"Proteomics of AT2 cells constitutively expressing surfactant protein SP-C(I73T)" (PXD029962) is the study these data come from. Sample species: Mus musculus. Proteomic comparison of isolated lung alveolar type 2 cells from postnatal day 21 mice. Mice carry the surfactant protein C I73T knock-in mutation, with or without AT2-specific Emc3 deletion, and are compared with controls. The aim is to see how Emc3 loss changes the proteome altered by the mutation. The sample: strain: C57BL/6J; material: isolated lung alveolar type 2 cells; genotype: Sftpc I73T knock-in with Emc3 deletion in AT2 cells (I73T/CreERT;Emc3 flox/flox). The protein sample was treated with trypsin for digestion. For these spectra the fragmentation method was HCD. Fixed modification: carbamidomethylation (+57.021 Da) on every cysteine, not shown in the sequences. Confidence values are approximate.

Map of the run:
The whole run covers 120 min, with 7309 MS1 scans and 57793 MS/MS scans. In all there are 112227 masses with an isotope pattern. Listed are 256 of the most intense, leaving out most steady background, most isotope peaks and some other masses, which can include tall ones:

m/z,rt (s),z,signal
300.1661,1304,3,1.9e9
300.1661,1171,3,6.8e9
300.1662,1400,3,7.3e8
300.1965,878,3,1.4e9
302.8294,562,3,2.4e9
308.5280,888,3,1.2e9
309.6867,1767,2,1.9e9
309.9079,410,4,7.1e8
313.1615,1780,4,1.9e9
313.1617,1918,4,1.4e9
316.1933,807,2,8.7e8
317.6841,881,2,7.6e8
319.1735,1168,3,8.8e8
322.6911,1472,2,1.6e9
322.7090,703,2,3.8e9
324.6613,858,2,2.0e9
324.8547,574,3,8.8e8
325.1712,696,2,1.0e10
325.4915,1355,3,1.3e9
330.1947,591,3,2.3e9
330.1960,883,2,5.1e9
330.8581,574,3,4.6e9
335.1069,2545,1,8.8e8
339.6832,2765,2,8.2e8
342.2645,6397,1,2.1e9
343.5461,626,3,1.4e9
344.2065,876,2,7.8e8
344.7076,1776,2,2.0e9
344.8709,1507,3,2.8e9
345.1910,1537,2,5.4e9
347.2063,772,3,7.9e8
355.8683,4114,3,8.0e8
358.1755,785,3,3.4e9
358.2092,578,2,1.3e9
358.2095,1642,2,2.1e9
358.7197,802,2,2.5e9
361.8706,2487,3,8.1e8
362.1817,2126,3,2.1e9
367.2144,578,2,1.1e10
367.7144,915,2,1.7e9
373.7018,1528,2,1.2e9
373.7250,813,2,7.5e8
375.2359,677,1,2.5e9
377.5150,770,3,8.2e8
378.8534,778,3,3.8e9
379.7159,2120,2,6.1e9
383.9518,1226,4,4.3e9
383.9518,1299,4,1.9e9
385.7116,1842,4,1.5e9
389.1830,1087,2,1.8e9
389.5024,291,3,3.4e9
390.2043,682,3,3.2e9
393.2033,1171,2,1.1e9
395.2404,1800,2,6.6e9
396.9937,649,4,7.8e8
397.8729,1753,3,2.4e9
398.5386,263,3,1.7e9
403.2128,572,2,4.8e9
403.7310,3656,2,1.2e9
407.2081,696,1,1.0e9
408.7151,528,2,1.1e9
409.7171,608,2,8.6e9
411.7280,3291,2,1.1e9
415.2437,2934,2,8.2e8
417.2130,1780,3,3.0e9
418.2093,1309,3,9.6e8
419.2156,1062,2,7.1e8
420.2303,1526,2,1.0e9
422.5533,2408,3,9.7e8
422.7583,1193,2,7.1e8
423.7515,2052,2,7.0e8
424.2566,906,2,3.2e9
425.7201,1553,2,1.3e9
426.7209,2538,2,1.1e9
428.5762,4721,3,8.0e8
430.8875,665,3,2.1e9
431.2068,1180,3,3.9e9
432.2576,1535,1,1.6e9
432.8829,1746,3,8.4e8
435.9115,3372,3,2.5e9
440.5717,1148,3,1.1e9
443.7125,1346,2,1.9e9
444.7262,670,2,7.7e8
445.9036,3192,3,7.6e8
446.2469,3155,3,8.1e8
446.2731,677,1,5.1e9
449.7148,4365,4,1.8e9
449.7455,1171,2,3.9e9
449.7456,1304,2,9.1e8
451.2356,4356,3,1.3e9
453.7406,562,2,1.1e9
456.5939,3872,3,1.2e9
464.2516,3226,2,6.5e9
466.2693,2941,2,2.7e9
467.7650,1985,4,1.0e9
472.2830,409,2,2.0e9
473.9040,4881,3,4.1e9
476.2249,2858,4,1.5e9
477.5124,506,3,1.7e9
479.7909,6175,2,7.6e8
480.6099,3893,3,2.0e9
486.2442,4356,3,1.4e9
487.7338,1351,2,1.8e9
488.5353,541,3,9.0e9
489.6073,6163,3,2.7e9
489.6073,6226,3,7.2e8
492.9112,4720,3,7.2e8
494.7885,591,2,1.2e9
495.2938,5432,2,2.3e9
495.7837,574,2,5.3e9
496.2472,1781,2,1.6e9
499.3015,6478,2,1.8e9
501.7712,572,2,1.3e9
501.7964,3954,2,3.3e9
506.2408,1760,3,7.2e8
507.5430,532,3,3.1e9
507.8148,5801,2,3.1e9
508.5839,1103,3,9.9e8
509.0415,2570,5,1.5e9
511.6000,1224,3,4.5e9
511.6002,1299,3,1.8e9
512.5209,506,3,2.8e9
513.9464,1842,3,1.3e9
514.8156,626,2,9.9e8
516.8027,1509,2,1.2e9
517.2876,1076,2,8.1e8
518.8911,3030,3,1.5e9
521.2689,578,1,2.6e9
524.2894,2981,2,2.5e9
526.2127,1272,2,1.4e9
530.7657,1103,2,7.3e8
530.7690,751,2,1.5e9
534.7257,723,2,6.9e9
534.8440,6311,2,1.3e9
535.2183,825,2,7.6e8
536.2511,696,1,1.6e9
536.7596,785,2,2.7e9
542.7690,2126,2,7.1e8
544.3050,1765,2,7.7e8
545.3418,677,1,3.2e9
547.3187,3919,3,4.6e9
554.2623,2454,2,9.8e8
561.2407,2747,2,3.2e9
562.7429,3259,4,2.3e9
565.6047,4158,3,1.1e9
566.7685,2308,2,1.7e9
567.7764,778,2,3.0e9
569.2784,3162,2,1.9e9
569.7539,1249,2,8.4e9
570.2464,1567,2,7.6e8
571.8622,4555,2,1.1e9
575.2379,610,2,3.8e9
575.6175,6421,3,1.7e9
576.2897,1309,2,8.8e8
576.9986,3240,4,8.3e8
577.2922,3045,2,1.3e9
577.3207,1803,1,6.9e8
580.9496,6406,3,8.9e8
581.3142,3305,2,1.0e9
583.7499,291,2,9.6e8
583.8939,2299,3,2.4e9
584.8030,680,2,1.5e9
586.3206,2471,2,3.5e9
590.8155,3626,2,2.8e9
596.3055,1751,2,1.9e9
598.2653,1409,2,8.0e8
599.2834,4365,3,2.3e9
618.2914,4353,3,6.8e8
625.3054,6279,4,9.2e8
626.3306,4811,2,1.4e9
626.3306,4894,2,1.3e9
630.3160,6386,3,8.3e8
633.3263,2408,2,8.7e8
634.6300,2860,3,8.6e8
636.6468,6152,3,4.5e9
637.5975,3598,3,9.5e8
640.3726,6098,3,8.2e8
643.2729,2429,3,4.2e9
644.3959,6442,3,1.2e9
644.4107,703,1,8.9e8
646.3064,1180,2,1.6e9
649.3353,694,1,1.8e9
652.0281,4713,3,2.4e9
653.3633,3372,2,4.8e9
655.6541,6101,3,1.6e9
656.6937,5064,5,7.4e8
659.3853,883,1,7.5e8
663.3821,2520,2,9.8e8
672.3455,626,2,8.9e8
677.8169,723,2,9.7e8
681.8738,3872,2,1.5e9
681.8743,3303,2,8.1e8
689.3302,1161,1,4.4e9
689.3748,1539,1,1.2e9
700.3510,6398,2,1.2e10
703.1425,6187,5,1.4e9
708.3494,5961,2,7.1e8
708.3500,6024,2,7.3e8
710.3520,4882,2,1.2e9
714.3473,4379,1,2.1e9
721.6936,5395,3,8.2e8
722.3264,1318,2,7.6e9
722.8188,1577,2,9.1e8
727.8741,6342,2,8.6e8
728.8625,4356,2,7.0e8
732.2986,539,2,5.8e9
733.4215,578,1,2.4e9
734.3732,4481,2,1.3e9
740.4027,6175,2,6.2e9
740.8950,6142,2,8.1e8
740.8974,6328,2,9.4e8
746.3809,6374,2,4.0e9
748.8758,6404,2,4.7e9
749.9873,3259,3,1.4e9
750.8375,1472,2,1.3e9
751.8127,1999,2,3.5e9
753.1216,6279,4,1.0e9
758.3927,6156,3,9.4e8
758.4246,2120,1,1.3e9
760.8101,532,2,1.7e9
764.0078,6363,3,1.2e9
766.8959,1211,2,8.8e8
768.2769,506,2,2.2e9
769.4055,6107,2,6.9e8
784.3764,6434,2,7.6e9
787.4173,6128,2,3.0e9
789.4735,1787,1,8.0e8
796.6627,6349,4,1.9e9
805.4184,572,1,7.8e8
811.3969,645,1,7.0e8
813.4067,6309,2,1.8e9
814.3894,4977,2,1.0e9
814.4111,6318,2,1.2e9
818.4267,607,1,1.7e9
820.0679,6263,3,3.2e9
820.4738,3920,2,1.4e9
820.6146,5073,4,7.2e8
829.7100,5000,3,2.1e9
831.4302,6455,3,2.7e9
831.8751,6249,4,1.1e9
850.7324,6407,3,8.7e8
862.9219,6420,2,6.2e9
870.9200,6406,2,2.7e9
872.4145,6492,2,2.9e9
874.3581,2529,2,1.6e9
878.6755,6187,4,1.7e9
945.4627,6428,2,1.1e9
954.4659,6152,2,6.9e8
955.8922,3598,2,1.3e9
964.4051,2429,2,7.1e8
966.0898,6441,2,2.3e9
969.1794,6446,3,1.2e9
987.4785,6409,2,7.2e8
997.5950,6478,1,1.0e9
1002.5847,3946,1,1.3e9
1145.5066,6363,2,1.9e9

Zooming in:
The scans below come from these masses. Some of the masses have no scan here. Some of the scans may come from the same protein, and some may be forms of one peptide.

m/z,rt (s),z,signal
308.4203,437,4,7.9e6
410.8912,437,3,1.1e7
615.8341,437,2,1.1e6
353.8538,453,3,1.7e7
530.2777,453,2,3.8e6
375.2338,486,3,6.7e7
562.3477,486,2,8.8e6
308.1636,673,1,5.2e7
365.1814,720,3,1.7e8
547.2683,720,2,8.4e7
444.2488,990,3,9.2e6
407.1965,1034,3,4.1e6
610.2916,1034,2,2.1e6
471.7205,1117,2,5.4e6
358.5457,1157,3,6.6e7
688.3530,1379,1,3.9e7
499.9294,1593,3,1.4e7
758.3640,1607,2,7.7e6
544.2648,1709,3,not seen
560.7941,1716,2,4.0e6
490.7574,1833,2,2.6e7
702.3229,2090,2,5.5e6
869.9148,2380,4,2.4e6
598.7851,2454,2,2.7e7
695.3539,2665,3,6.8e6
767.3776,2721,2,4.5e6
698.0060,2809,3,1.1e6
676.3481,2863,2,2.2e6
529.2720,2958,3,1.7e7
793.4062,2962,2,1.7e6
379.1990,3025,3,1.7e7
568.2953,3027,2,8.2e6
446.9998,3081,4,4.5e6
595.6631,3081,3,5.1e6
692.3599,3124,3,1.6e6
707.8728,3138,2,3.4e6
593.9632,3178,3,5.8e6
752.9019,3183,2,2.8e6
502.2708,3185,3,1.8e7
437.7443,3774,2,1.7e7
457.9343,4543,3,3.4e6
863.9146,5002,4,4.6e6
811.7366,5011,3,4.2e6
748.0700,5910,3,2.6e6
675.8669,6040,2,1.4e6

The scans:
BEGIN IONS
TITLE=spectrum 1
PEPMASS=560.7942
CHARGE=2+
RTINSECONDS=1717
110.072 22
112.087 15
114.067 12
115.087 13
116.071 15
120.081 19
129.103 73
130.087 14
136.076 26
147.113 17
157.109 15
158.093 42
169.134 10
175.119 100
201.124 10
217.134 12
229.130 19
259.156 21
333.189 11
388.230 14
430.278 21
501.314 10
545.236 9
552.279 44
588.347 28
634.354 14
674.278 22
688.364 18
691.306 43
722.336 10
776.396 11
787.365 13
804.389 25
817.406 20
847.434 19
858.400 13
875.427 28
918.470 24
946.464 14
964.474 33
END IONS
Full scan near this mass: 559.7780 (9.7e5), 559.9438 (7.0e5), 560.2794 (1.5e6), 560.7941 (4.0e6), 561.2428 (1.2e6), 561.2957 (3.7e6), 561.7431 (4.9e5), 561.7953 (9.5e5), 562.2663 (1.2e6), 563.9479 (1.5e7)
Labelled peaks: y1 +R at 175.119, y4 +LAA at 430.278, y6 +EE at 688.364, y7 +E at 817.406, y8 +F at 964.474, b5 at 691.306, b6 +L at 804.389, b7 +A at 875.427, b8 +A at 946.464, y1-H2O at 157.109, y1-NH3 at 158.093, y2-NH3 at 229.130, b4-NH3 at 545.236, b5-NH3 at 674.278, b6-NH3 at 787.365, b7-NH3 at 858.400, a6 at 776.396, a7 at 847.434, a8 at 918.470, precursor-NH3²⁺ at 552.279, imm(R-NH3) at 112.087, imm(F) at 120.081
Proposed sequence: RFEEELAAR (prob. 99%)
Source protein: Nucleobindin-1 (Nucb1, Q02819)

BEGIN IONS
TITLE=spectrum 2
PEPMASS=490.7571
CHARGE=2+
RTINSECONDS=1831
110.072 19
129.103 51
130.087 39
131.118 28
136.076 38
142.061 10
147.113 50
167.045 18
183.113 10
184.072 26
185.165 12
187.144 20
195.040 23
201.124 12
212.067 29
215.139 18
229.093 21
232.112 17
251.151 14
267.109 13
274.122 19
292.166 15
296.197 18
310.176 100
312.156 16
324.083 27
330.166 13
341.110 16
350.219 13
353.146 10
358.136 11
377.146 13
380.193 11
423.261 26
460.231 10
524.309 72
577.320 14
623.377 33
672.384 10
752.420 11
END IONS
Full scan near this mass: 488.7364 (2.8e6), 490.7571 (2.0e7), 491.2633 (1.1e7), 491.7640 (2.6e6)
Labelled peaks: y1 +K at 147.113, y2 +Y at 310.176, y3 +L at 423.261, y4 +T at 524.309, y5 +V at 623.377, y6 +E at 752.420, b2 +NN at 229.093, b3 +E at 358.136, y1-H2O at 129.103, y1-NH3 at 130.087, y2-H2O at 292.166, b2-NH3 at 212.067, b3-NH3 at 341.110, internal VT-H2O at 183.113, internal TL-CO at 187.144, internal VT at 201.124, internal TL at 215.139, internal EVT-H2O at 312.156, internal EVT at 330.166, imm(Y) at 136.076
Proposed sequence: NNEVTLYK (prob. 99%)
Source protein: Flavin-containing monooxygenase 3 (Fmo3, P97501)

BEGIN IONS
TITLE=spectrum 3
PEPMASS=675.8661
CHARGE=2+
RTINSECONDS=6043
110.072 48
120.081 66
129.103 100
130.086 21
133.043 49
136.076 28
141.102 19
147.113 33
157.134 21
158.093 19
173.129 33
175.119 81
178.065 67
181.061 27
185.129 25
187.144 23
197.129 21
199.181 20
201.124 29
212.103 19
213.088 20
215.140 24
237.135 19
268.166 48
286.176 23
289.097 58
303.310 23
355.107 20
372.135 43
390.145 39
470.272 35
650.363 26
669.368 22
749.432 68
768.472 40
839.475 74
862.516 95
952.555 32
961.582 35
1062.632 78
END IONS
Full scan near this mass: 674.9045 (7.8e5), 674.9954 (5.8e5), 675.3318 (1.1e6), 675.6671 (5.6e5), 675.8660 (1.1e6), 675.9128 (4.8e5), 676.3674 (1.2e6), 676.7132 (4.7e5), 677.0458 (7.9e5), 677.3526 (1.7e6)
Labelled peaks: y1 +R at 175.119, y5 at 650.363, y6 +V at 749.432, y7 +I at 862.516, y8 +V at 961.582, y9 +T at 1062.632, b2 +CQ at 289.097, b3 +T at 390.145, y1-NH3 at 158.093, b3-H2O at 372.135, a1 at 133.043, internal TV-CO at 173.129, internal TV at 201.124, imm(F) at 120.081
Proposed sequence: CQTVIVQSFLR (prob. 99%)
Source protein: PCI domain-containing protein 2 (Pcid2, Q8BFV2)

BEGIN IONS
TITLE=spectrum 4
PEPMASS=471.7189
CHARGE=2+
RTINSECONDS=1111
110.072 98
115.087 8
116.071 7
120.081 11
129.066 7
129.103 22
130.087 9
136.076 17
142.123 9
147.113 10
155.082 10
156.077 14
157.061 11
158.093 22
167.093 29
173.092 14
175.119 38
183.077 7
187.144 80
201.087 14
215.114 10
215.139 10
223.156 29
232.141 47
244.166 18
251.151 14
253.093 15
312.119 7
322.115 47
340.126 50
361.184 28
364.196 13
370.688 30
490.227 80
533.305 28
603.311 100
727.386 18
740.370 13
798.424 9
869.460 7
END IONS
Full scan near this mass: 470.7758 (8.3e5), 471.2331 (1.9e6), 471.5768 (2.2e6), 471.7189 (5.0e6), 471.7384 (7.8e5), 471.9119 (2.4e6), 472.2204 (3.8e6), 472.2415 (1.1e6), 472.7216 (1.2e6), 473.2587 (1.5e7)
Labelled peaks: y1 +R at 175.119, y2 +G at 232.141, y3 +E at 361.184, y4 +E at 490.227, y5 +I at 603.311, y6 +H at 740.370, y6²⁺ at 370.688, b3 +SDH at 340.126, y1-NH3 at 158.093, y2-NH3 at 215.114, b3-H2O at 322.115, internal HI-CO at 223.156, internal HI at 251.151, internal DH at 253.093, imm(H) at 110.072
Proposed sequence: SDHIEEGR (prob. 99%)
Source protein: Flavin-containing monooxygenase 3 (Fmo3, P97501)

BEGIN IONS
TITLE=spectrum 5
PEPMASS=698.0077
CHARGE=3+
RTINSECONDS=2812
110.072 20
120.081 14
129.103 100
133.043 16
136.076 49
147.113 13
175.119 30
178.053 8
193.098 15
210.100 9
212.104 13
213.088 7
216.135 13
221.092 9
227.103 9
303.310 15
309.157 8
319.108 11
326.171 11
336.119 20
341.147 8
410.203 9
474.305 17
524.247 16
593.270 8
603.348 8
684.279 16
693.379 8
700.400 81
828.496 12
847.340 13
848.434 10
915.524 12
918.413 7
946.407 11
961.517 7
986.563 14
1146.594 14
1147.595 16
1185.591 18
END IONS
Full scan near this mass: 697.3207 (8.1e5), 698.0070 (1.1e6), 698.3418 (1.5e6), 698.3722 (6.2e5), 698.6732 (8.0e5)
Labelled peaks: y1 +R at 175.119, y4 +VTV at 474.305, y5 +E at 603.348, y6 +P at 700.400, y7 +K at 828.496, y8 +S at 915.524, y9 +A at 986.563, y10 +C at 1146.594, b3 +PPN at 309.157, b4 +T at 410.203, b5 +N at 524.247, b6 +C at 684.279, b7 +Y at 847.340, b8 +V at 946.407, a8 at 918.413, internal PN at 212.104, internal SK at 216.135, internal PE at 227.103, internal CAS at 319.108, internal PEV at 326.171, imm(C(cam)) at 133.043, imm(Y) at 136.076, y10 13C at 1147.595
Proposed sequence: PPNTNCYVCASKPEVTVR (prob. 99%)
Source protein: SUMO-activating enzyme subunit 2 (Uba2, Q9Z1F9)

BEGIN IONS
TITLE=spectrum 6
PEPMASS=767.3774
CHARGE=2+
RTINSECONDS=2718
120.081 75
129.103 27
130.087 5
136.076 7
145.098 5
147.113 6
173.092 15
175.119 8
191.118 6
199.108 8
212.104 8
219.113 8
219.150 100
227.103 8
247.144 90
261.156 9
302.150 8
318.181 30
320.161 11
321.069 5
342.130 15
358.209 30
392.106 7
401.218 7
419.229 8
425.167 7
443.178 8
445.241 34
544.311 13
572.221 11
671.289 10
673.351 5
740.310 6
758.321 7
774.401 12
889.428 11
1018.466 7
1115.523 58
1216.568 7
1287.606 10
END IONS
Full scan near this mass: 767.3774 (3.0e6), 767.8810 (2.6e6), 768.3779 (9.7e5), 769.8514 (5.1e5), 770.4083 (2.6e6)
Labelled peaks: y1 +K at 147.113, y2 +N at 261.156, y3 +P at 358.209, y4 +S at 445.241, y5 +V at 544.311, y6 +E at 673.351, y7 +T at 774.401, y8 +D at 889.428, y9 +E at 1018.466, y10 +P at 1115.523, y11 +T at 1216.568, y12 +A at 1287.606, b2 +VF at 247.144, b3 +A at 318.181, b4 +T at 419.229, y1-H2O at 129.103, y1-NH3 at 130.087, b4-H2O at 401.218, a2 at 219.150, internal AT-CO at 145.098, internal AT at 173.092, internal FA-CO at 191.118, internal TP at 199.108, internal PN at 212.104, internal FA at 219.113, internal PE at 227.103, internal FAT-H2O at 302.150, internal FAT at 320.161, internal PED at 342.130, internal TPED at 443.178, internal PEDTE at 572.221, internal PEDTEV at 671.289, imm(F) at 120.081
Proposed sequence: VFATPEDTEVSPNK (prob. 99%)
Source protein: Basal cell adhesion molecule (Bcam, Q9R069)

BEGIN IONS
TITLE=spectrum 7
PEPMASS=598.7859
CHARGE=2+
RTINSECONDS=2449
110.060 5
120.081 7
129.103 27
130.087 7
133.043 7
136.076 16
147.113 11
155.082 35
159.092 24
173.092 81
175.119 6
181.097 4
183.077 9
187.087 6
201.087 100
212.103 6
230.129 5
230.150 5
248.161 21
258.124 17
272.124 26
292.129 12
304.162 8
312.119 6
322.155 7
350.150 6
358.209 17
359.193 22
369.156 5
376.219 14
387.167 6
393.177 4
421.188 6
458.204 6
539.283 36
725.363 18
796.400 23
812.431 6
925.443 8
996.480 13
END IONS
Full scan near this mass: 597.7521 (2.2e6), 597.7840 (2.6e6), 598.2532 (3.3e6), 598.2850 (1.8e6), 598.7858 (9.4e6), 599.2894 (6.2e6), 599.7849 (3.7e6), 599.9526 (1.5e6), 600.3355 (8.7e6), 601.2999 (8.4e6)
Labelled peaks: y1 +K at 147.113, y2 +T at 248.161, y3 +Q at 376.219, y4 +Y at 539.283, y5 +W at 725.363, y6 +A at 796.400, y7 +E at 925.443, y8 +A at 996.480, b2 +AE at 201.087, b3 +A at 272.124, y1-H2O at 129.103, y1-NH3 at 130.087, y2-H2O at 230.150, y3-H2O at 358.209, y3-NH3 at 359.193, b2-H2O at 183.077, a2 at 173.092, internal AW-CO at 230.129, internal AW at 258.124, internal YQ at 292.129, internal WY-CO at 322.155, internal WY at 350.150, internal EAW-H2O at 369.156, internal EAW at 387.167, internal YQT at 393.177, internal AWY at 421.188, internal AEAW at 458.204, imm(Y) at 136.076, imm(W) at 159.092
Proposed sequence: AEAEAWYQTK (prob. 99%)
Source protein: Keratin, type II cytoskeletal 7 (Krt7, Q9DCV7) (or a close relative)

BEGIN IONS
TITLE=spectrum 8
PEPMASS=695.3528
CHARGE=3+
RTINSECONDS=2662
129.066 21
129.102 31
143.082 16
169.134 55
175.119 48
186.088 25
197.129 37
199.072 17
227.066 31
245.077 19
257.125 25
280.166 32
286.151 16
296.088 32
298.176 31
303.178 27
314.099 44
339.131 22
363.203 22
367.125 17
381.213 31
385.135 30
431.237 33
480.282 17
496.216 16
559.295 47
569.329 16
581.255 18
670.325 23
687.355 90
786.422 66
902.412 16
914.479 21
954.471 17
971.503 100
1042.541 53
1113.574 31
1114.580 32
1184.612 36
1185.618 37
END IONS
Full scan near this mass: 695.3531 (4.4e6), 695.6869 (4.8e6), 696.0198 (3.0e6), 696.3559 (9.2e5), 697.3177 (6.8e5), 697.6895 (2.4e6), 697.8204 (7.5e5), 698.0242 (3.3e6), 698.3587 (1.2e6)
Labelled peaks: y1 +R at 175.119, y2 +Q at 303.178, y3 +Q at 431.237, y4 +Q at 559.295, y5 +Q at 687.355, y6 +V at 786.422, y7 +Q at 914.479, y8 +G at 971.503, y9 +A at 1042.541, y10 +A at 1113.574, y11 +A at 1184.612, b2 +ED at 245.077, y2-NH3 at 286.151, y5-NH3 at 670.325, y8-NH3 at 954.471, b2-H2O at 227.066, b3-H2O at 314.099, b4-H2O at 385.135, b6-H2O at 581.255, internal AG at 129.066, internal AA at 143.082, internal PV-CO at 169.134, internal GQ at 186.088, internal PV at 197.129, internal QQ at 257.125, internal PVT-H2O at 280.166, internal PVT at 298.176, internal PVTTVA at 569.329, y10 13C at 1114.580, y11 13C at 1185.618
Proposed sequence: EDSAPVTTVAAAGQVQQQQR (prob. 99%)
Source protein: Protein phosphatase 1 regulatory subunit 14C (Ppp1r14c, Q8R4S0)

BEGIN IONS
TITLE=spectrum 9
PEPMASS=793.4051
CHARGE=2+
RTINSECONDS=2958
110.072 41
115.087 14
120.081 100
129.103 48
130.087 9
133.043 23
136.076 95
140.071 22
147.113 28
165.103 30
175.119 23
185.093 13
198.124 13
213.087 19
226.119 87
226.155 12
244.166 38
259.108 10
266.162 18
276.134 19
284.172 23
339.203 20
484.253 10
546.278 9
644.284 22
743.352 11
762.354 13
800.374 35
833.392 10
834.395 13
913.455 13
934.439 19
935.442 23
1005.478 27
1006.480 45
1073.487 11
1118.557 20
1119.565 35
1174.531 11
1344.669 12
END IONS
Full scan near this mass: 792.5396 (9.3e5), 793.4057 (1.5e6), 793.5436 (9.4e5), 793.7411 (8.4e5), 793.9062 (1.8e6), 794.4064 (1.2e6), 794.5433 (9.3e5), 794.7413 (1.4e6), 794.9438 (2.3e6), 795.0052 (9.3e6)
Labelled peaks: y1 +R at 175.119, y4 +YAH at 546.278, y6 +SE at 762.354, y7 +A at 833.392, y8 +T at 934.439, y9 +A at 1005.478, y10 +I at 1118.557, internal PQI at 339.203, imm(H) at 110.072, imm(Y) at 136.076, y8 13C at 935.442
Proposed sequence: LEPQIATASEYAHR (prob. 99%)
Source protein: Perilipin-3 (Plin3, Q9DBG5)

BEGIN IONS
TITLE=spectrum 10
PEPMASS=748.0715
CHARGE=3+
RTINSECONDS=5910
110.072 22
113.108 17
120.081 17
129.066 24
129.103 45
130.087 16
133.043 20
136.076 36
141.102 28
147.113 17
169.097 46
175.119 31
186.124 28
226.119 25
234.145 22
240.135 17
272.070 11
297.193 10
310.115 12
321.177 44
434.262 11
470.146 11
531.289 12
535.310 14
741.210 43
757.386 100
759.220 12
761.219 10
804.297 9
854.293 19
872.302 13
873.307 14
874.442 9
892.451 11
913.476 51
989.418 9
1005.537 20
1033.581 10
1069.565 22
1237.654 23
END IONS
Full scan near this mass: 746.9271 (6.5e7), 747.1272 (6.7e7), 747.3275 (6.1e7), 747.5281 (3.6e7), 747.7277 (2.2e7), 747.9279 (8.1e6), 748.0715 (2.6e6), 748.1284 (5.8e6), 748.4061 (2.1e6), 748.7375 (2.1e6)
Labelled peaks: y1 +R at 175.119, y4 +QLD at 531.289, y6 +PE at 757.386, y8 +GV at 913.476, y10 +GV at 1069.565, y12 +PA at 1237.654, b9 at 892.451, b10 +L at 1005.537, b2-NH3 at 240.135, b9-H2O at 874.442, internal PAG at 226.119, imm(F) at 120.081
Proposed sequence: KQSVFGASSLPAGVGVPEQLDR (prob. 90%)
Source protein: Inositol 1,4,5-trisphosphate-gated calcium channel ITPR3 (Itpr3, P70227)

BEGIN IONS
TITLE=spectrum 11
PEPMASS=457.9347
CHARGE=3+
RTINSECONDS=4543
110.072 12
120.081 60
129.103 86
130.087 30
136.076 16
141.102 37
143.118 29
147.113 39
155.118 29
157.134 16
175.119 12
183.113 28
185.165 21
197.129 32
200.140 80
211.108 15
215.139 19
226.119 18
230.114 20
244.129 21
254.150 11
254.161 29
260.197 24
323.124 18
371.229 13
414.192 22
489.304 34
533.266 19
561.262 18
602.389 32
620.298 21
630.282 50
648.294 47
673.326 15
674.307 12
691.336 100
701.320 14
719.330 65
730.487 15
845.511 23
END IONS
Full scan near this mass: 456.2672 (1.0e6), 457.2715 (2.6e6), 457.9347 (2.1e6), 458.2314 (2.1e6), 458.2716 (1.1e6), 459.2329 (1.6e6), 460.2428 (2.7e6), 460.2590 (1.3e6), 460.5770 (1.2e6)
Labelled peaks: y1 +K at 147.113, y2 +L at 260.197, y4 +TQ at 489.304, y5 +L at 602.389, y6 +K at 730.487, y7 +D at 845.511, y1-H2O at 129.103, y1-NH3 at 130.087, y3-NH3 at 371.229, b2-NH3 at 211.108, a2 at 200.140
Proposed sequence: NIEGIDKLTQLK (prob. 99%)
Source protein: Protein phosphatase 1 regulatory subunit 7 (Ppp1r7, Q3UM45)

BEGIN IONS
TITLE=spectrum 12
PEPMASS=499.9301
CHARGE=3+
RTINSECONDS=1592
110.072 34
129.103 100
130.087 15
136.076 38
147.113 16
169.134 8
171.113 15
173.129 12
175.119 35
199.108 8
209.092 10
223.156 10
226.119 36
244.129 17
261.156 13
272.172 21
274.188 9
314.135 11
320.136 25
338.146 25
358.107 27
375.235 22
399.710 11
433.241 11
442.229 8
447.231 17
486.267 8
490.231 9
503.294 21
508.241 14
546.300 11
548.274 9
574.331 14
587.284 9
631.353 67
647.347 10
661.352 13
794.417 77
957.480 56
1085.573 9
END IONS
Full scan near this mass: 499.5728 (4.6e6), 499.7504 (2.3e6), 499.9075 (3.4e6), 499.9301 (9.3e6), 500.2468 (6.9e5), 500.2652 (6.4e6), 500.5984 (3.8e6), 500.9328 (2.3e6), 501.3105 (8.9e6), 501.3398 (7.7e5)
Labelled peaks: y1 +R at 175.119, y2 +V at 274.188, y3 +T at 375.235, y4 +Q at 503.294, y5 +A at 574.331, y6 +G at 631.353, y7 +Y at 794.417, y8 +Y at 957.480, y9 +K at 1085.573, y4-NH3 at 486.267, a2 at 169.134, internal PT-CO at 171.113, internal PT at 199.108, internal DK at 244.129, internal PTD at 314.135, internal PTDK at 442.229, internal TDKY at 508.241, imm(Y) at 136.076
Proposed sequence: VPTDKYYGAQTVR (prob. 99%)
Source protein: Fumarate hydratase, mitochondrial (Fh, P97807)

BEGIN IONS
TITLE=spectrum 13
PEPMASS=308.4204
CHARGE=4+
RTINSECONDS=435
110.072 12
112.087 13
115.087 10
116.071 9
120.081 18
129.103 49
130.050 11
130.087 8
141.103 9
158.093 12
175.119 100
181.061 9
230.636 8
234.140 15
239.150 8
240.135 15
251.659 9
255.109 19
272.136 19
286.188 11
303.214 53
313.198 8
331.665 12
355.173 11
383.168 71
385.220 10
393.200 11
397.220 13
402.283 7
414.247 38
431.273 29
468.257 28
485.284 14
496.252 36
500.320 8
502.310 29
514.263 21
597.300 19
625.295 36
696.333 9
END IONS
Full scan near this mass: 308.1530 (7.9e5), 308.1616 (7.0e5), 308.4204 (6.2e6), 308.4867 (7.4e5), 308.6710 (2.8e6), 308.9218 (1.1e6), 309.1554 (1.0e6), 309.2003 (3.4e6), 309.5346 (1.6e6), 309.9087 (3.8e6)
Labelled peaks: y1 +R at 175.119, y2 +K at 303.214, y3 +Q at 431.273, y4 +A at 502.310, y4²⁺ at 251.659, y1-NH3 at 158.093, y2-NH3 at 286.188, y3-NH3 at 414.247, y4-NH3 at 485.284, internal DRL at 385.220, internal DRLE at 514.263, imm(R-NH3) at 112.087
Proposed sequence: SQDRLEAQKR (prob. 90%)
Source protein: Nucleobindin-1 (Nucb1, Q02819)

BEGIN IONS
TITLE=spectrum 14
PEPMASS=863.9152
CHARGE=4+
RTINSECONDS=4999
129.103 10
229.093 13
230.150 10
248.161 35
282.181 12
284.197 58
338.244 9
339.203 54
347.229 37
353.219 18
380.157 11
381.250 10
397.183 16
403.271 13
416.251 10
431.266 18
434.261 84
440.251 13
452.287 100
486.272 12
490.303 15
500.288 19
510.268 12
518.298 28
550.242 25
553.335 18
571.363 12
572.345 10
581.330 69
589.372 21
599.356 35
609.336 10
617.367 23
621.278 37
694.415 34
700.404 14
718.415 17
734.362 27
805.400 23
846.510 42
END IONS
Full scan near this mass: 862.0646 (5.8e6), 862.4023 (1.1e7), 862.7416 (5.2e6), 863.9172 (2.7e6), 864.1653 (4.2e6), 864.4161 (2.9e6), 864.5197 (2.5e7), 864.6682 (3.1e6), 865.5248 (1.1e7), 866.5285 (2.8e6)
Labelled peaks: y4 at 550.242, y5 +A at 621.278, y6 +L at 734.362, y7 +A at 805.400, b2 +NN at 229.093, b4 +PA at 397.183, b5 +I at 510.268, b6 +V at 609.336, b4-NH3 at 380.157
Proposed sequence: NNPAIVVIGNNGQINYDHQNDGATQALASCQR (prob. 90%)
Source protein: Protein ERGIC-53 (Lman1, Q9D0F3)

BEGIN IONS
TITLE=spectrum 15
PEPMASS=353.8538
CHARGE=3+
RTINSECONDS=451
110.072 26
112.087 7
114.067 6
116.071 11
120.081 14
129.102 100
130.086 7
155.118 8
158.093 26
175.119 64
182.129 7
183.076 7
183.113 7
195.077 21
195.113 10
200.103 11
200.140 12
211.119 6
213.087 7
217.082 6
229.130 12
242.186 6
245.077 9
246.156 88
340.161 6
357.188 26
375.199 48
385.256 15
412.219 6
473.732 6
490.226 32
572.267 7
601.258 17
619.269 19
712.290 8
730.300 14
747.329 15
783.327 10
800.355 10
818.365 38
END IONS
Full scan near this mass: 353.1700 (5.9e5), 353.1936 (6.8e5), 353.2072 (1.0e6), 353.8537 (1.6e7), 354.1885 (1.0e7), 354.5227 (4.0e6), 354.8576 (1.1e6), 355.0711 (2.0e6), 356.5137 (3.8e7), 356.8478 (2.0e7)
Labelled peaks: y1 +R at 175.119, y2 +A at 246.156, y3 +E at 375.199, y4 +D at 490.226, y5 +E at 619.269, y6 +Q at 747.329, y7 +A at 818.365, y8²⁺ +K at 473.732, b2 +IK at 242.186, y1-NH3 at 158.093, y2-NH3 at 229.130, y3-H2O at 357.188, y5-H2O at 601.258, y6-NH3 at 730.300, y7-H2O at 800.355, internal AQ at 200.103, internal KA at 200.140, internal ED-CO at 217.082, internal ED at 245.077, imm(R-NH3) at 112.087
Proposed sequence: IKAQEDEAR (prob. 99%)
Source protein: Na(+)/H(+) exchange regulatory cofactor NHE-RF2 (Nherf2, Q9JHL1)

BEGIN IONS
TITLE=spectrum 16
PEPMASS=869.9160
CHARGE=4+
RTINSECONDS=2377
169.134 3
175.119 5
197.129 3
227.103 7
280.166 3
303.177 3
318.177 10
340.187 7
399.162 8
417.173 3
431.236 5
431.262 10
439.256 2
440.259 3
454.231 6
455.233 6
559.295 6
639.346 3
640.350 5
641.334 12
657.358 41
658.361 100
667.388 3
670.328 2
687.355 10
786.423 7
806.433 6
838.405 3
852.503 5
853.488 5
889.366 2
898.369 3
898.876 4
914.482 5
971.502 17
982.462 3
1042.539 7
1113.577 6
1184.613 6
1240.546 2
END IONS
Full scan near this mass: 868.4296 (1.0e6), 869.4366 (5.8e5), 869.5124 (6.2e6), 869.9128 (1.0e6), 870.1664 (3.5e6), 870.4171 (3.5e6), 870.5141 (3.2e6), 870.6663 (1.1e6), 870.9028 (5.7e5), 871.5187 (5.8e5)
Compared with scan 8, the neutral mass is about 1392.60 Da heavier. Shared peaks include scan 8's y4, y5, y6, y7, y8, y9, y10 and y11.
Labelled peaks: y1 +R at 175.119, y2 +Q at 303.177, y3 +Q at 431.236, y4 +Q at 559.295, y5 +Q at 687.355, y6 +V at 786.423, y7 +Q at 914.482, y8 +G at 971.502, y9 +A at 1042.539, y10 +A at 1113.577, y11 +A at 1184.613, b6 at 417.173, b21²⁺ at 898.369, y5-NH3 at 670.328, b6-H2O at 399.162, b21-H2O²⁺ at 889.366, b21²⁺ 13C at 898.876
Proposed sequence: GGTGGSPGSSSSSGSSREDSAPVTTVAAAGQVQQQQR (prob. 90%)
Source protein: Protein phosphatase 1 regulatory subunit 14C (Ppp1r14c, Q8R4S0)

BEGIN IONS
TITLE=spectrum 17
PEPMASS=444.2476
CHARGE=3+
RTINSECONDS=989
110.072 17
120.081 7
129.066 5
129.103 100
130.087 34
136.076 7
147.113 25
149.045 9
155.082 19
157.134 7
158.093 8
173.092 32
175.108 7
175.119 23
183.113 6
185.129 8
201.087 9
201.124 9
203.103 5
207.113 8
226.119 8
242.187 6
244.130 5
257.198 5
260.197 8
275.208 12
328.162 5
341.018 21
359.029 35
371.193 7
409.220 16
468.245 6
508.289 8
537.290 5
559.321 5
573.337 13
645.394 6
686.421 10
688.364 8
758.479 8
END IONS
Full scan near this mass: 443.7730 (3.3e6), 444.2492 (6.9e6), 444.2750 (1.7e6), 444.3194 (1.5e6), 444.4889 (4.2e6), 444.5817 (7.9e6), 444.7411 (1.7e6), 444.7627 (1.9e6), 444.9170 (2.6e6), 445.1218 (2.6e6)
Labelled peaks: no ion series assigned
Proposed sequence: none found

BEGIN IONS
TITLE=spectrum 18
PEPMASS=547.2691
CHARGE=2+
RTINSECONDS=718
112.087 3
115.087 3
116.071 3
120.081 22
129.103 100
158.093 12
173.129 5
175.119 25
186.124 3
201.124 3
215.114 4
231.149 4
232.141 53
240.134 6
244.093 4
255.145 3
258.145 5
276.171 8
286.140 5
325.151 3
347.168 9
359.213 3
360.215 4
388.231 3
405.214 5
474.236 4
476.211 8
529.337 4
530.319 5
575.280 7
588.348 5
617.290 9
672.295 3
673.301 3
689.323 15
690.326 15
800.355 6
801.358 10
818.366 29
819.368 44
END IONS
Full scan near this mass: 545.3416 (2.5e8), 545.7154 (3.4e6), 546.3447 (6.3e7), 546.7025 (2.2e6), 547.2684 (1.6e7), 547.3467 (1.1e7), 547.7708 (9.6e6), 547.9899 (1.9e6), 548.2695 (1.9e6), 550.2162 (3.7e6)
Labelled peaks: y1 +R at 175.119, y2 +G at 232.141, y3 +D at 347.168, y4 +E at 476.211, y5 +V at 575.280, y6 +N at 689.323, y7 +E at 818.366, b2 +FK at 276.171, b3 +E at 405.214, y1-NH3 at 158.093, y2-NH3 at 215.114, y6-NH3 at 672.295, y7-H2O at 800.355, internal KE-H2O at 240.134, internal EN at 244.093, internal KE at 258.145, imm(R-NH3) at 112.087, imm(F) at 120.081
Proposed sequence: FKENVEDGR (prob. 99%)
Source protein: Dimethylaniline monooxygenase [N-oxide-forming] 2 (Fmo2, Q8K2I3)

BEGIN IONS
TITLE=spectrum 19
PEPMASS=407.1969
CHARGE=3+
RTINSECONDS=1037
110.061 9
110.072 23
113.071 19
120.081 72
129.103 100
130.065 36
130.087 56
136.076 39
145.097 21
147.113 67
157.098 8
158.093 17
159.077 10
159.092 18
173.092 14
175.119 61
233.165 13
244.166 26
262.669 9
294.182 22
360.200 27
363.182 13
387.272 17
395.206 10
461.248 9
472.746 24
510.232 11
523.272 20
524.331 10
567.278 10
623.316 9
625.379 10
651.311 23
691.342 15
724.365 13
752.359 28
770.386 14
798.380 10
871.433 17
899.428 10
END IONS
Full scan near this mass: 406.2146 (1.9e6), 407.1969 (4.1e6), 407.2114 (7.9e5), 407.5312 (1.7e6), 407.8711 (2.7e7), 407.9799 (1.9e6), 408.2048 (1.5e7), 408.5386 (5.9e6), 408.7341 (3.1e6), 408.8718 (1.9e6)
Labelled peaks: y1 +R at 175.119, y4 +GAG at 360.200, y5 +T at 461.248, y1-NH3 at 158.093, imm(W) at 159.092
Proposed sequence: KAEEDWTGAGR (prob. 90%)
Source protein: Cytochrome P450 4V2 (Cyp4v2, Q9DBW0)

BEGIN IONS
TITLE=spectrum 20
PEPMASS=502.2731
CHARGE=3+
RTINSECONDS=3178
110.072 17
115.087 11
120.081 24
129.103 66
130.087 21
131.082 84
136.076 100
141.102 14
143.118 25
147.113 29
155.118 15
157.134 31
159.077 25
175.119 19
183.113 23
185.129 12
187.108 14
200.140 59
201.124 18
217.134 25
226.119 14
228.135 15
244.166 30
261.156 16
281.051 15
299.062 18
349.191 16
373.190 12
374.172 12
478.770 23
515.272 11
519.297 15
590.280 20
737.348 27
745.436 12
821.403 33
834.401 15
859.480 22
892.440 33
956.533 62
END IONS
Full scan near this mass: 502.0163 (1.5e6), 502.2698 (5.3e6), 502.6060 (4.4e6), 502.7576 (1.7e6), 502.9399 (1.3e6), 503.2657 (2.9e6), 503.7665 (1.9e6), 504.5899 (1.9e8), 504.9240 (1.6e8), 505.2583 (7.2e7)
Labelled peaks: y1 +K at 147.113, y2 +P at 244.166, y6 at 745.436, y7 +N at 859.480, y8 +P at 956.533, y8²⁺ at 478.770, b2 +SA at 159.077, y1-H2O at 129.103, y1-NH3 at 130.087, a2 at 131.082, internal NI-CO at 200.140, internal NI at 228.135, internal PNFR at 515.272, imm(F) at 120.081, imm(Y) at 136.076
Proposed sequence: SANIYPNFRPTPK (prob. 90%)
Source protein: NADH dehydrogenase [ubiquinone] 1 beta subcomplex subunit 4 (Ndufb4, Q9CQC7)
Likely interfering peptide: IAGNMGLAMK (2+, m/z 503.27): b2 at 185.129, y3 at 349.191, y5 at 519.297, y8 at 821.403, y9 at 892.440

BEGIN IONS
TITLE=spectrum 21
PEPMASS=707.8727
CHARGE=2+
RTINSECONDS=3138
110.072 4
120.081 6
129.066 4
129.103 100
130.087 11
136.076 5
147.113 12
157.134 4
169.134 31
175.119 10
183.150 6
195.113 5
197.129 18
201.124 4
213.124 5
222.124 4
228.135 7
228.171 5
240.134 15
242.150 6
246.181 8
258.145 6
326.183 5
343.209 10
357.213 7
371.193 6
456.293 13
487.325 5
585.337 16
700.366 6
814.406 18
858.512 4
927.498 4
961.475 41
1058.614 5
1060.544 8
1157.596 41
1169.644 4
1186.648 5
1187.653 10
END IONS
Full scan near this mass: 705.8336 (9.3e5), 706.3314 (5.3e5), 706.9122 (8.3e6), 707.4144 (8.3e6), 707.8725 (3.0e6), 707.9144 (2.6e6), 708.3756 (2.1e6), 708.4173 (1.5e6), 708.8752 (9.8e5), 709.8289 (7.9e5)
Labelled peaks: y1 +R at 175.119, y3 +PA at 343.209, y4 +L at 456.293, y5 +E at 585.337, y6 +D at 700.366, y7 +N at 814.406, y8 +F at 961.475, y9 +V at 1060.544, y10 +P at 1157.596, b2 +KE at 258.145, y3-NH3 at 326.183, b2-H2O at 240.134, internal PV-CO at 169.134, internal PV at 197.129, imm(F) at 120.081
Proposed sequence: KEPVFNDELPAR (prob. 99%)
Source protein: Flavin-containing monooxygenase 3 (Fmo3, P97501)

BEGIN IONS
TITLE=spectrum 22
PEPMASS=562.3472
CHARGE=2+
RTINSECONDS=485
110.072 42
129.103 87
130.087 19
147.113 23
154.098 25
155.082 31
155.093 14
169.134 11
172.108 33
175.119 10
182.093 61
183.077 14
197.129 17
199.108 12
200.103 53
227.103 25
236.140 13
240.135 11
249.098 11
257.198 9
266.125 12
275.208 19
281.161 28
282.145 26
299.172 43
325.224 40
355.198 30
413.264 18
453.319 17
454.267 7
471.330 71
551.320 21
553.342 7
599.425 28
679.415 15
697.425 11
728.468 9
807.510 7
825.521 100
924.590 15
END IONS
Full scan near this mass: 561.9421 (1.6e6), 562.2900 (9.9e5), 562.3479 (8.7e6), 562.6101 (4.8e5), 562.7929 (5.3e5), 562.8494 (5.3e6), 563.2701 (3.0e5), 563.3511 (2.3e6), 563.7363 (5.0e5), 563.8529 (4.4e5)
Labelled peaks: y1 +K at 147.113, y2 +K at 275.208, y4 +PV at 471.330, y5 +K at 599.425, y6 +E at 728.468, y7 +P at 825.521, y7²⁺ at 413.264, y8 +V at 924.590, b2 +QA at 200.103, b3 +V at 299.172, y1-H2O at 129.103, y1-NH3 at 130.087, y2-H2O at 257.198, y4-H2O at 453.319, y7-H2O at 807.510, b2-H2O at 182.093, b2-NH3 at 183.077, b3-H2O at 281.161, b3-NH3 at 282.145, a2 at 172.108, precursor-H2O²⁺ at 553.342, internal VP-CO at 169.134, internal VP at 197.129, internal PE-CO at 199.108, internal PE at 227.103, internal KPV at 325.224, internal PEK at 355.198, internal VPEK at 454.267, internal PEKPV at 551.320, internal PEKPVK at 679.415
Proposed sequence: QAVPEKPVKK (prob. 99%)
Source protein: Activated RNA polymerase II transcriptional coactivator p15 (Sub1, P11031)

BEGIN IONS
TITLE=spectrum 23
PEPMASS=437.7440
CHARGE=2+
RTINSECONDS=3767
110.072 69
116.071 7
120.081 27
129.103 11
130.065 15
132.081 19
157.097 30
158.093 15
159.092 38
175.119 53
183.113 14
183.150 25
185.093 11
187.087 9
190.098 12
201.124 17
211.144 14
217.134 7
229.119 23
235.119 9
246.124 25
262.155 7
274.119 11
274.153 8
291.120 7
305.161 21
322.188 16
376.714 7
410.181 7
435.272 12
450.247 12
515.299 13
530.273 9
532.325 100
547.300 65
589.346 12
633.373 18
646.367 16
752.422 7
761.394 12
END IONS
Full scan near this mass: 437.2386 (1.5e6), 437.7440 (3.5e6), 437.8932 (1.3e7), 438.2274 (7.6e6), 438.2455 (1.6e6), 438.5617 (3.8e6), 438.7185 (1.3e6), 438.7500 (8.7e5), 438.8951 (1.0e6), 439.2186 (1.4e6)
Labelled peaks: y1 +R at 175.119, y3 +FQ at 450.247, y4 +P at 547.300, y4²⁺ at 274.153, y5 +V at 646.367, y6 +D at 761.394, b2 +LD at 229.119, y1-NH3 at 158.093, y4-NH3 at 530.273, a2 at 201.124, imm(F) at 120.081
Proposed sequence: LDVPFQR (prob. 98%)
Source protein: Lysophospholipase D GDPD1 (Gdpd1, Q9CRY7)

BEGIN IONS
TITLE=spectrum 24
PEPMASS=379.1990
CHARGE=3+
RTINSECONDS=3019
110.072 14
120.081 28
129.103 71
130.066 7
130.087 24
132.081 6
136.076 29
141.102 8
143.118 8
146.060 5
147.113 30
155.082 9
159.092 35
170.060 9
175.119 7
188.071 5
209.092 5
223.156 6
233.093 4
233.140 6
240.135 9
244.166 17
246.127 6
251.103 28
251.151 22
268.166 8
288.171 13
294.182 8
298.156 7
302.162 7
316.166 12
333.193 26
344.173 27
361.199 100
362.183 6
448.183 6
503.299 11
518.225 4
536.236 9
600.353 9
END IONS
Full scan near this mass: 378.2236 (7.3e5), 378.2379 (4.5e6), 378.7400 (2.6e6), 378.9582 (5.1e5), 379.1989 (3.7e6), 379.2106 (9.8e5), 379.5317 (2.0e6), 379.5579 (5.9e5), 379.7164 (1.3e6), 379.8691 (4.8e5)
Labelled peaks: y1 +K at 147.113, y2 +W at 333.193, y4 +GI at 503.299, y5 +P at 600.353, b4 at 536.236, y1-H2O at 129.103, y1-NH3 at 130.087, y2-NH3 at 316.166, b4-H2O at 518.225, a2 at 251.103, internal PGI at 268.166, imm(Y) at 136.076, imm(W) at 159.092
Proposed sequence: DYKEPGIWK (prob. 99%)
Source protein: Flavin-containing monooxygenase 3 (Fmo3, P97501)

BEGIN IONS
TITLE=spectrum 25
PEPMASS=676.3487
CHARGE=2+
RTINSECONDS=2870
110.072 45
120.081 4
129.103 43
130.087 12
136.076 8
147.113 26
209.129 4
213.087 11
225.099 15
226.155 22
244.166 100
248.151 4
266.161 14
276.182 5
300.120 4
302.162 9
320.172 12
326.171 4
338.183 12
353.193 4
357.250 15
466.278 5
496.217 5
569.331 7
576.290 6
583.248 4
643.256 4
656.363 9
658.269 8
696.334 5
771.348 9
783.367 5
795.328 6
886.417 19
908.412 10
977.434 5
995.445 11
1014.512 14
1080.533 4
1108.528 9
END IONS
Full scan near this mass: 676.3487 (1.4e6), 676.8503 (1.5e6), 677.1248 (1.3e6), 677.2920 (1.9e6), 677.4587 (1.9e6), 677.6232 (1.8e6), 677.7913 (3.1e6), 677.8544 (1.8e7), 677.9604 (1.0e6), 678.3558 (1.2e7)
Labelled peaks: y1 +K at 147.113, y2 +P at 244.166, y3 +L at 357.250, y10²⁺ at 576.290, b9 at 995.445, b10 +L at 1108.528, y1-H2O at 129.103, y1-NH3 at 130.087, y2-H2O at 226.155, y6-CH4SO at 656.363, b9-H2O at 977.434, a10 at 1080.533, internal DLP at 326.171, imm(F) at 120.081
Proposed sequence: TVFNLGTM[Oxidation]DLPK (prob. 90%)
Source protein: Protein FAM135A (Fam135a, Q6NS59)

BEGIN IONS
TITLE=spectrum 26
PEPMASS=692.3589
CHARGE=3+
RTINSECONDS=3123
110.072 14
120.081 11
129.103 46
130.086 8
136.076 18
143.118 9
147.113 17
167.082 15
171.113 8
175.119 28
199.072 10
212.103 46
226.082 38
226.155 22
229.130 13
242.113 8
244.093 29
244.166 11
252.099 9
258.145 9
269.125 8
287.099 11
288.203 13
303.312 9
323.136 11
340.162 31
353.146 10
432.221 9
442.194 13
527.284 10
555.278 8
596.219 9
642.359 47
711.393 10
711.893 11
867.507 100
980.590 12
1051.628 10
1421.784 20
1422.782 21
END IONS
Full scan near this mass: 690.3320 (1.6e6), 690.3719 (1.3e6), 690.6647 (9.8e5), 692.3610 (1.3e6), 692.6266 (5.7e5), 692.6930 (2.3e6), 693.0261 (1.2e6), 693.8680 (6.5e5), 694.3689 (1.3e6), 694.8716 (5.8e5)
Labelled peaks: y1 +R at 175.119, y4 +AGE at 432.221, y6 +PL at 642.359, y8 +PK at 867.507, y9 +L at 980.590, y10 +A at 1051.628, y14 at 1421.784, y14²⁺ at 711.393, b2 +EN at 244.093, b2-H2O at 226.082, internal PN at 212.103, internal PK at 226.155, internal PGS at 242.113, internal PNQ at 340.162, internal PGSEA at 442.194, internal PGSEAL at 555.278, y14²⁺ 13C at 711.893, y14 13C at 1422.782
Proposed sequence: ENAPNQPGSEALPKPLAGER (prob. 90%)
Source protein: Zinc fingers and homeoboxes protein 3 (Zhx3, Q8C0Q2)

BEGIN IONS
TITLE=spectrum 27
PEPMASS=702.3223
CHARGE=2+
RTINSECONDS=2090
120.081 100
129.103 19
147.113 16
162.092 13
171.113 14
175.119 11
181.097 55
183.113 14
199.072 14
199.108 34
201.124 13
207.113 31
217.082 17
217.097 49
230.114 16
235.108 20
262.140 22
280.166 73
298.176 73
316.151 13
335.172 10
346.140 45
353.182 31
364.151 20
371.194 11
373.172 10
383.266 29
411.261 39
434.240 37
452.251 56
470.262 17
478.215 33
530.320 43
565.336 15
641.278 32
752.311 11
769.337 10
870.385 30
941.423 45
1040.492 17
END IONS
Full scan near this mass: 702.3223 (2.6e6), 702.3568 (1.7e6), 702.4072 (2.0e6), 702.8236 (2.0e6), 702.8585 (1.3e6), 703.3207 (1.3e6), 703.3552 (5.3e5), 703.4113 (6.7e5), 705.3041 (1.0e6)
Labelled peaks: y1 +K at 147.113, y2 +D at 262.140, y4 +SE at 478.215, y5 +Y at 641.278, y6 +Q at 769.337, y7 +T at 870.385, y8 +A at 941.423, y9 +V at 1040.492, b2 +FS at 235.108, b3 +E at 364.151, y1-H2O at 129.103, y3-H2O at 373.172, y6-NH3 at 752.311, b2-H2O at 217.097, b3-H2O at 346.140, a2 at 207.113, internal VA at 171.113, internal SE-H2O at 199.072, internal SE at 217.082, internal TQ at 230.114, internal SEV at 316.151, imm(F) at 120.081
Proposed sequence: FSEVATQYSEDK (prob. 99%)
Source protein: Peptidyl-prolyl cis-trans isomerase NIMA-interacting 4 (Pin4, Q9CWW6)

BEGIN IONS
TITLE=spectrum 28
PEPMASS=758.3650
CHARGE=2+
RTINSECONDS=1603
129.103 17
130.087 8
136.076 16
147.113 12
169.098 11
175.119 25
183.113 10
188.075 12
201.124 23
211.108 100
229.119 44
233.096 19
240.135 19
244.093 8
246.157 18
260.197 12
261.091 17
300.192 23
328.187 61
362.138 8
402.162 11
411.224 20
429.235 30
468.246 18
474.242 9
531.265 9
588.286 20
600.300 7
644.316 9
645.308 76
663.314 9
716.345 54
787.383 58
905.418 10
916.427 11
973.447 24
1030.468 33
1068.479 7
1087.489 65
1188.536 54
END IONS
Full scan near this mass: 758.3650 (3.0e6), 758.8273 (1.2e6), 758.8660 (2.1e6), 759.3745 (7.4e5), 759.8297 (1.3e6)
Labelled peaks: y1 +R at 175.119, y2 +A at 246.157, y6 at 474.242, y7 +G at 531.265, y8 +G at 588.286, y9 +G at 645.308, y10 +A at 716.345, y11 +A at 787.383, y12 +E at 916.427, y13 +G at 973.447, y14 +G at 1030.468, y15 +G at 1087.489, y16 +T at 1188.536, b2 +[Acetyl]-SV at 229.119, b3 +V at 328.187, b4 +T at 429.235, b7 +GGG at 600.300, b2-H2O at 211.108, b4-H2O at 411.224, b5-H2O at 468.246, a2 at 201.124, a3 at 300.192, internal GGE at 244.093
Proposed sequence: [Acetyl]-SVVTGGGEAAGGGGGGGAR (prob. 99%)
Source protein: Protein phosphatase 1 regulatory subunit 14C (Ppp1r14c, Q8R4S0)

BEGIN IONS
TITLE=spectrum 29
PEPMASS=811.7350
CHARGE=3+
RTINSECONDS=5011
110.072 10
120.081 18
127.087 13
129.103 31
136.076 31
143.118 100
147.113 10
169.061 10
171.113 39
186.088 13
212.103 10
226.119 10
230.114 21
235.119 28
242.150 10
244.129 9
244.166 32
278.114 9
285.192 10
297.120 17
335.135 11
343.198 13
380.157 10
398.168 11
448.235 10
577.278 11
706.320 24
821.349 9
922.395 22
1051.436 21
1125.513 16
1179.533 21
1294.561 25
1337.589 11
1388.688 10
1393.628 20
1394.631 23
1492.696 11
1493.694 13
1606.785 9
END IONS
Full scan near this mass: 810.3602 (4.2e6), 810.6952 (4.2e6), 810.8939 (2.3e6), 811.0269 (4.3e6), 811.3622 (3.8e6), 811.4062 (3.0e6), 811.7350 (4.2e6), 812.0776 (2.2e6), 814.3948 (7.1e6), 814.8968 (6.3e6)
Labelled peaks: y3 +LCR at 448.235, y4 +E at 577.278, y5 +E at 706.320, y6 +D at 821.349, y7 +T at 922.395, y8 +E at 1051.436, y9 +K at 1179.533, y10 +D at 1294.561, y11 +V at 1393.628, y12 +V at 1492.696, b2 +AV at 171.113, a2 at 143.118, internal GQ at 186.088, internal QT-H2O at 212.103, internal QT at 230.114, internal DK at 244.129, internal VDK at 343.198, y11 13C at 1394.631, y12 13C at 1493.694
Proposed sequence: AVEGQTQ[Deamidated]LLVVDKETDEELCR (prob. 40%) / AVEGQ[Deamidated]TQLLVVDKETDEELCR (prob. 40%) / AVEGQTQLLVVDKETDEELCR as its M+1 isotope (prob. 10%)
Source protein: Na(+)/H(+) exchange regulatory cofactor NHE-RF2 (Nherf2, Q9JHL1)

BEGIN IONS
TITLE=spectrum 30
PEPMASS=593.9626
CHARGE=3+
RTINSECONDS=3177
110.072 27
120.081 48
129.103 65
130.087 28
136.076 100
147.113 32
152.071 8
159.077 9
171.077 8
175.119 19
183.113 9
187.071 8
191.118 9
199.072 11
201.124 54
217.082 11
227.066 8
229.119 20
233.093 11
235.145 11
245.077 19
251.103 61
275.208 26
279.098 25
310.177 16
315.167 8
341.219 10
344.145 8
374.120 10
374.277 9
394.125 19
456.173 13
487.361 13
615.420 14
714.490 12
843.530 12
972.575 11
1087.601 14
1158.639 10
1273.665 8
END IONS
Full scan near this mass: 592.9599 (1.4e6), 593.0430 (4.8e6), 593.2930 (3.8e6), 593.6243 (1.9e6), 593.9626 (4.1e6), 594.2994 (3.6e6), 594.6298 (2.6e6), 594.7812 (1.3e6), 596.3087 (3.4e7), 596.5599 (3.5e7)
Labelled peaks: y1 +K at 147.113, y2 +K at 275.208, y3 +V at 374.277, y4 +L at 487.361, y5 +Q at 615.420, y6 +V at 714.490, y7 +E at 843.530, y8 +E at 972.575, y9 +D at 1087.601, y10 +A at 1158.639, y11 +D at 1273.665, b2 +VE at 229.119, b3 +D at 344.145, y1-H2O at 129.103, y1-NH3 at 130.087, a2 at 201.124, internal DA-CO at 159.077, internal DA at 187.071, internal ED-CO at 217.082, internal ED-H2O at 227.066, internal ED at 245.077, internal DY-CO at 251.103, internal DY at 279.098, internal VQL at 341.219, internal DEE at 374.120, internal DYD at 394.125, imm(Y) at 136.076
Proposed sequence: VEDYDADEEVQLVKK (prob. 99%)
Source protein: Basal cell adhesion molecule (Bcam, Q9R069)

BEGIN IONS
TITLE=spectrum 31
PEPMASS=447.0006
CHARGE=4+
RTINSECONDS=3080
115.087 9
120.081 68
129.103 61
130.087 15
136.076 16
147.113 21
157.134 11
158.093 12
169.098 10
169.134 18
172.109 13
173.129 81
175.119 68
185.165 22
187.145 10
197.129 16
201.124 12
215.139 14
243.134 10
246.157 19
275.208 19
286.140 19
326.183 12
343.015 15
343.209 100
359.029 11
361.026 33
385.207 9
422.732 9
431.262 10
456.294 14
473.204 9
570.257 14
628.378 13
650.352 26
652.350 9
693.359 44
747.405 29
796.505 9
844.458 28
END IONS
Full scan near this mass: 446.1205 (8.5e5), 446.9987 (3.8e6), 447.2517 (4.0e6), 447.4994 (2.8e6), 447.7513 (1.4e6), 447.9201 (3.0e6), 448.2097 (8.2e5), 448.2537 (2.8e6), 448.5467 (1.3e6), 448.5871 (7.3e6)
Relative to scan 21, this peptide measures about 370.24 Da heavier. The peaks in common include scan 21's y1, y3 and y4. Moved by the same mass: that scan's b2 to 628.378 (b5 here).
Labelled peaks: y1 +R at 175.119, y2 +A at 246.157, y3 +P at 343.209, y3²⁺ at 172.109, y4 +L at 456.294, b2 +TL at 215.139, b5 +RKE at 628.378, y1-NH3 at 158.093, y3-NH3 at 326.183, b2-H2O at 197.129, a2 at 187.145, imm(F) at 120.081
Proposed sequence: TLRKEPVFNDELPAR (prob. 90%)
Source protein: Flavin-containing monooxygenase 3 (Fmo3, P97501)
Likely interfering peptide: VLDGIPPPYDKK (3+, m/z 447.92): y1 at 147.113, y2 at 275.208, b4 at 385.207, y5 at 650.352, y6 at 747.405, y7 at 844.458

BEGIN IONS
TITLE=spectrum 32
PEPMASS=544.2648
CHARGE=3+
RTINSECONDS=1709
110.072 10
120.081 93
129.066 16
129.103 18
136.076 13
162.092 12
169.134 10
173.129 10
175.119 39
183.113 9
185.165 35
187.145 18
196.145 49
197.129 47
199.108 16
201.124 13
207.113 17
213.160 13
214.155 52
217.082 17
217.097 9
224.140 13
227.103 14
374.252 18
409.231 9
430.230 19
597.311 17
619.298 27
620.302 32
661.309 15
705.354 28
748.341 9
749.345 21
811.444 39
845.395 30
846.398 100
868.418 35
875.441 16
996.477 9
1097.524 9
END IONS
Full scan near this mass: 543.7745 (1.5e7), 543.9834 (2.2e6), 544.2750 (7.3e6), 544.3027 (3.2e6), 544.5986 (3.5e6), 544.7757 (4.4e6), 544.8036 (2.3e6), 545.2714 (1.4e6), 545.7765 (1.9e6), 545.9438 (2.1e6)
Relative to scan 27, this peptide measures about 227.14 Da heavier. Shifted by that mass: that scan's y1 to 374.252 (y3 here), y4 to 705.354 (y6 here), y5 to 868.418 (y7 here), y6 to 996.477 (y8 here), y7 to 1097.524 (y9 here).
Labelled peaks: y1 +R at 175.119, y3 +KA at 374.252, y6 +SED at 705.354, y7 +Y at 868.418, y8 +Q at 996.477, y9 +T at 1097.524, b2-H2O at 217.097, a2 at 207.113, imm(F) at 120.081, imm(Y) at 136.076
Proposed sequence: FSEVATQYSEDKAR (prob. 90%)
Source protein: Peptidyl-prolyl cis-trans isomerase NIMA-interacting 4 (Pin4, Q9CWW6)

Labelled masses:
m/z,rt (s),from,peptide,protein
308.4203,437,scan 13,SQDRLEAQKR,Nucb1
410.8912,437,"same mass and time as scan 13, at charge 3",SQDRLEAQKR,Nucb1
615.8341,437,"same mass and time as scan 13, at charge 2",SQDRLEAQKR,Nucb1
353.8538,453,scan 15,IKAQEDEAR,Nherf2
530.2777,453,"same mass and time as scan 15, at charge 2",IKAQEDEAR,Nherf2
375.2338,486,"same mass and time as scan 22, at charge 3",QAVPEKPVKK,Sub1
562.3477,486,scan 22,QAVPEKPVKK,Sub1
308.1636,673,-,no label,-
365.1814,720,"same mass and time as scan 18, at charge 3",FKENVEDGR,Fmo2
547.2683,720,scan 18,FKENVEDGR,Fmo2
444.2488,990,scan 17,no label,-
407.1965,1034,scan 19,KAEEDWTGAGR,Cyp4v2
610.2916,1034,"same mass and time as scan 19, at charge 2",KAEEDWTGAGR,Cyp4v2
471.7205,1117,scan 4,SDHIEEGR,Fmo3
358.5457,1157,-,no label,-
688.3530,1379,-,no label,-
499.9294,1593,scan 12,VPTDKYYGAQTVR,Fh
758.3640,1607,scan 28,[Acetyl]-SVVTGGGEAAGGGGGGGAR,Ppp1r14c
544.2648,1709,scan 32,FSEVATQYSEDKAR,Pin4
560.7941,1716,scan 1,RFEEELAAR,Nucb1
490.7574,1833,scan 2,NNEVTLYK,Fmo3
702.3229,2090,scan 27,FSEVATQYSEDK,Pin4
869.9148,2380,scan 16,GGTGGSPGSSSSSGSSREDSAPVTTVAAAGQVQQQQR,Ppp1r14c
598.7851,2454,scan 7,AEAEAWYQTK,Krt7 (or a close relative)
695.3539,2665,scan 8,EDSAPVTTVAAAGQVQQQQR,Ppp1r14c
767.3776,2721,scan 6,VFATPEDTEVSPNK,Bcam
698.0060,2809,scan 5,PPNTNCYVCASKPEVTVR,Uba2
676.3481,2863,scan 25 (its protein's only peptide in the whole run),TVFNLGTM[Oxidation]DLPK,Fam135a (rests on one peptide)
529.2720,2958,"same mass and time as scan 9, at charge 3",LEPQIATASEYAHR,Plin3
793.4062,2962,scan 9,LEPQIATASEYAHR,Plin3
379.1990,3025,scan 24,DYKEPGIWK,Fmo3
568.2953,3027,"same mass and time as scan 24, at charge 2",DYKEPGIWK,Fmo3
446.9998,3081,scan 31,TLRKEPVFNDELPAR,Fmo3
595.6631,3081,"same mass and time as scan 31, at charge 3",TLRKEPVFNDELPAR,Fmo3
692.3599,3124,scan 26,ENAPNQPGSEALPKPLAGER,Zhx3
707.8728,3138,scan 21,KEPVFNDELPAR,Fmo3
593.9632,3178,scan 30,VEDYDADEEVQLVKK,Bcam
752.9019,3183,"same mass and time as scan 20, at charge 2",SANIYPNFRPTPK,Ndufb4
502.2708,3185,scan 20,SANIYPNFRPTPK,Ndufb4
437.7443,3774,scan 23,LDVPFQR,Gdpd1
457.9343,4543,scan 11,NIEGIDKLTQLK,Ppp1r7
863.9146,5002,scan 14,NNPAIVVIGNNGQINYDHQNDGATQALASCQR,Lman1
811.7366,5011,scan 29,AVEGQTQ[Deamidated]LLVVDKETDEELCR (modification uncertain),Nherf2
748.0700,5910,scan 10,KQSVFGASSLPAGVGVPEQLDR,Itpr3
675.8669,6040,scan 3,CQTVIVQSFLR,Pcid2

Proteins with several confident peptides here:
- Scans 1 and 13: 2 peptides of Nucleobindin-1 (Nucb1, Q02819). These scans cover residues 348-356 and 377-386 of its 459 residues.
- Scans 2, 4, 21, 24 and 31: 5 peptides of Flavin-containing monooxygenase 3 (Fmo3, P97501). These scans cover residues 44-51, 175-183, 277-291 and 347-354 of its 534 residues.
- Scans 6 and 30: 2 peptides of Basal cell adhesion molecule (Bcam, Q9R069). These scans cover residues 136-149 and 332-346 of its 622 residues.
- Scans 8, 16 and 28: 3 peptides of Protein phosphatase 1 regulatory subunit 14C (Ppp1r14c, Q8R4S0). These scans cover residues 2-20 and 28-64 of its 164 residues.
- Scans 15 and 29: 2 peptides of Na(+)/H(+) exchange regulatory cofactor NHE-RF2 (Nherf2, Q9JHL1). These scans cover residues 78-98 and 216-224 of its 337 residues.
- Scans 27 and 32: 2 peptides of Peptidyl-prolyl cis-trans isomerase NIMA-interacting 4 (Pin4, Q9CWW6). These scans cover residues 64-77 of its 131 residues.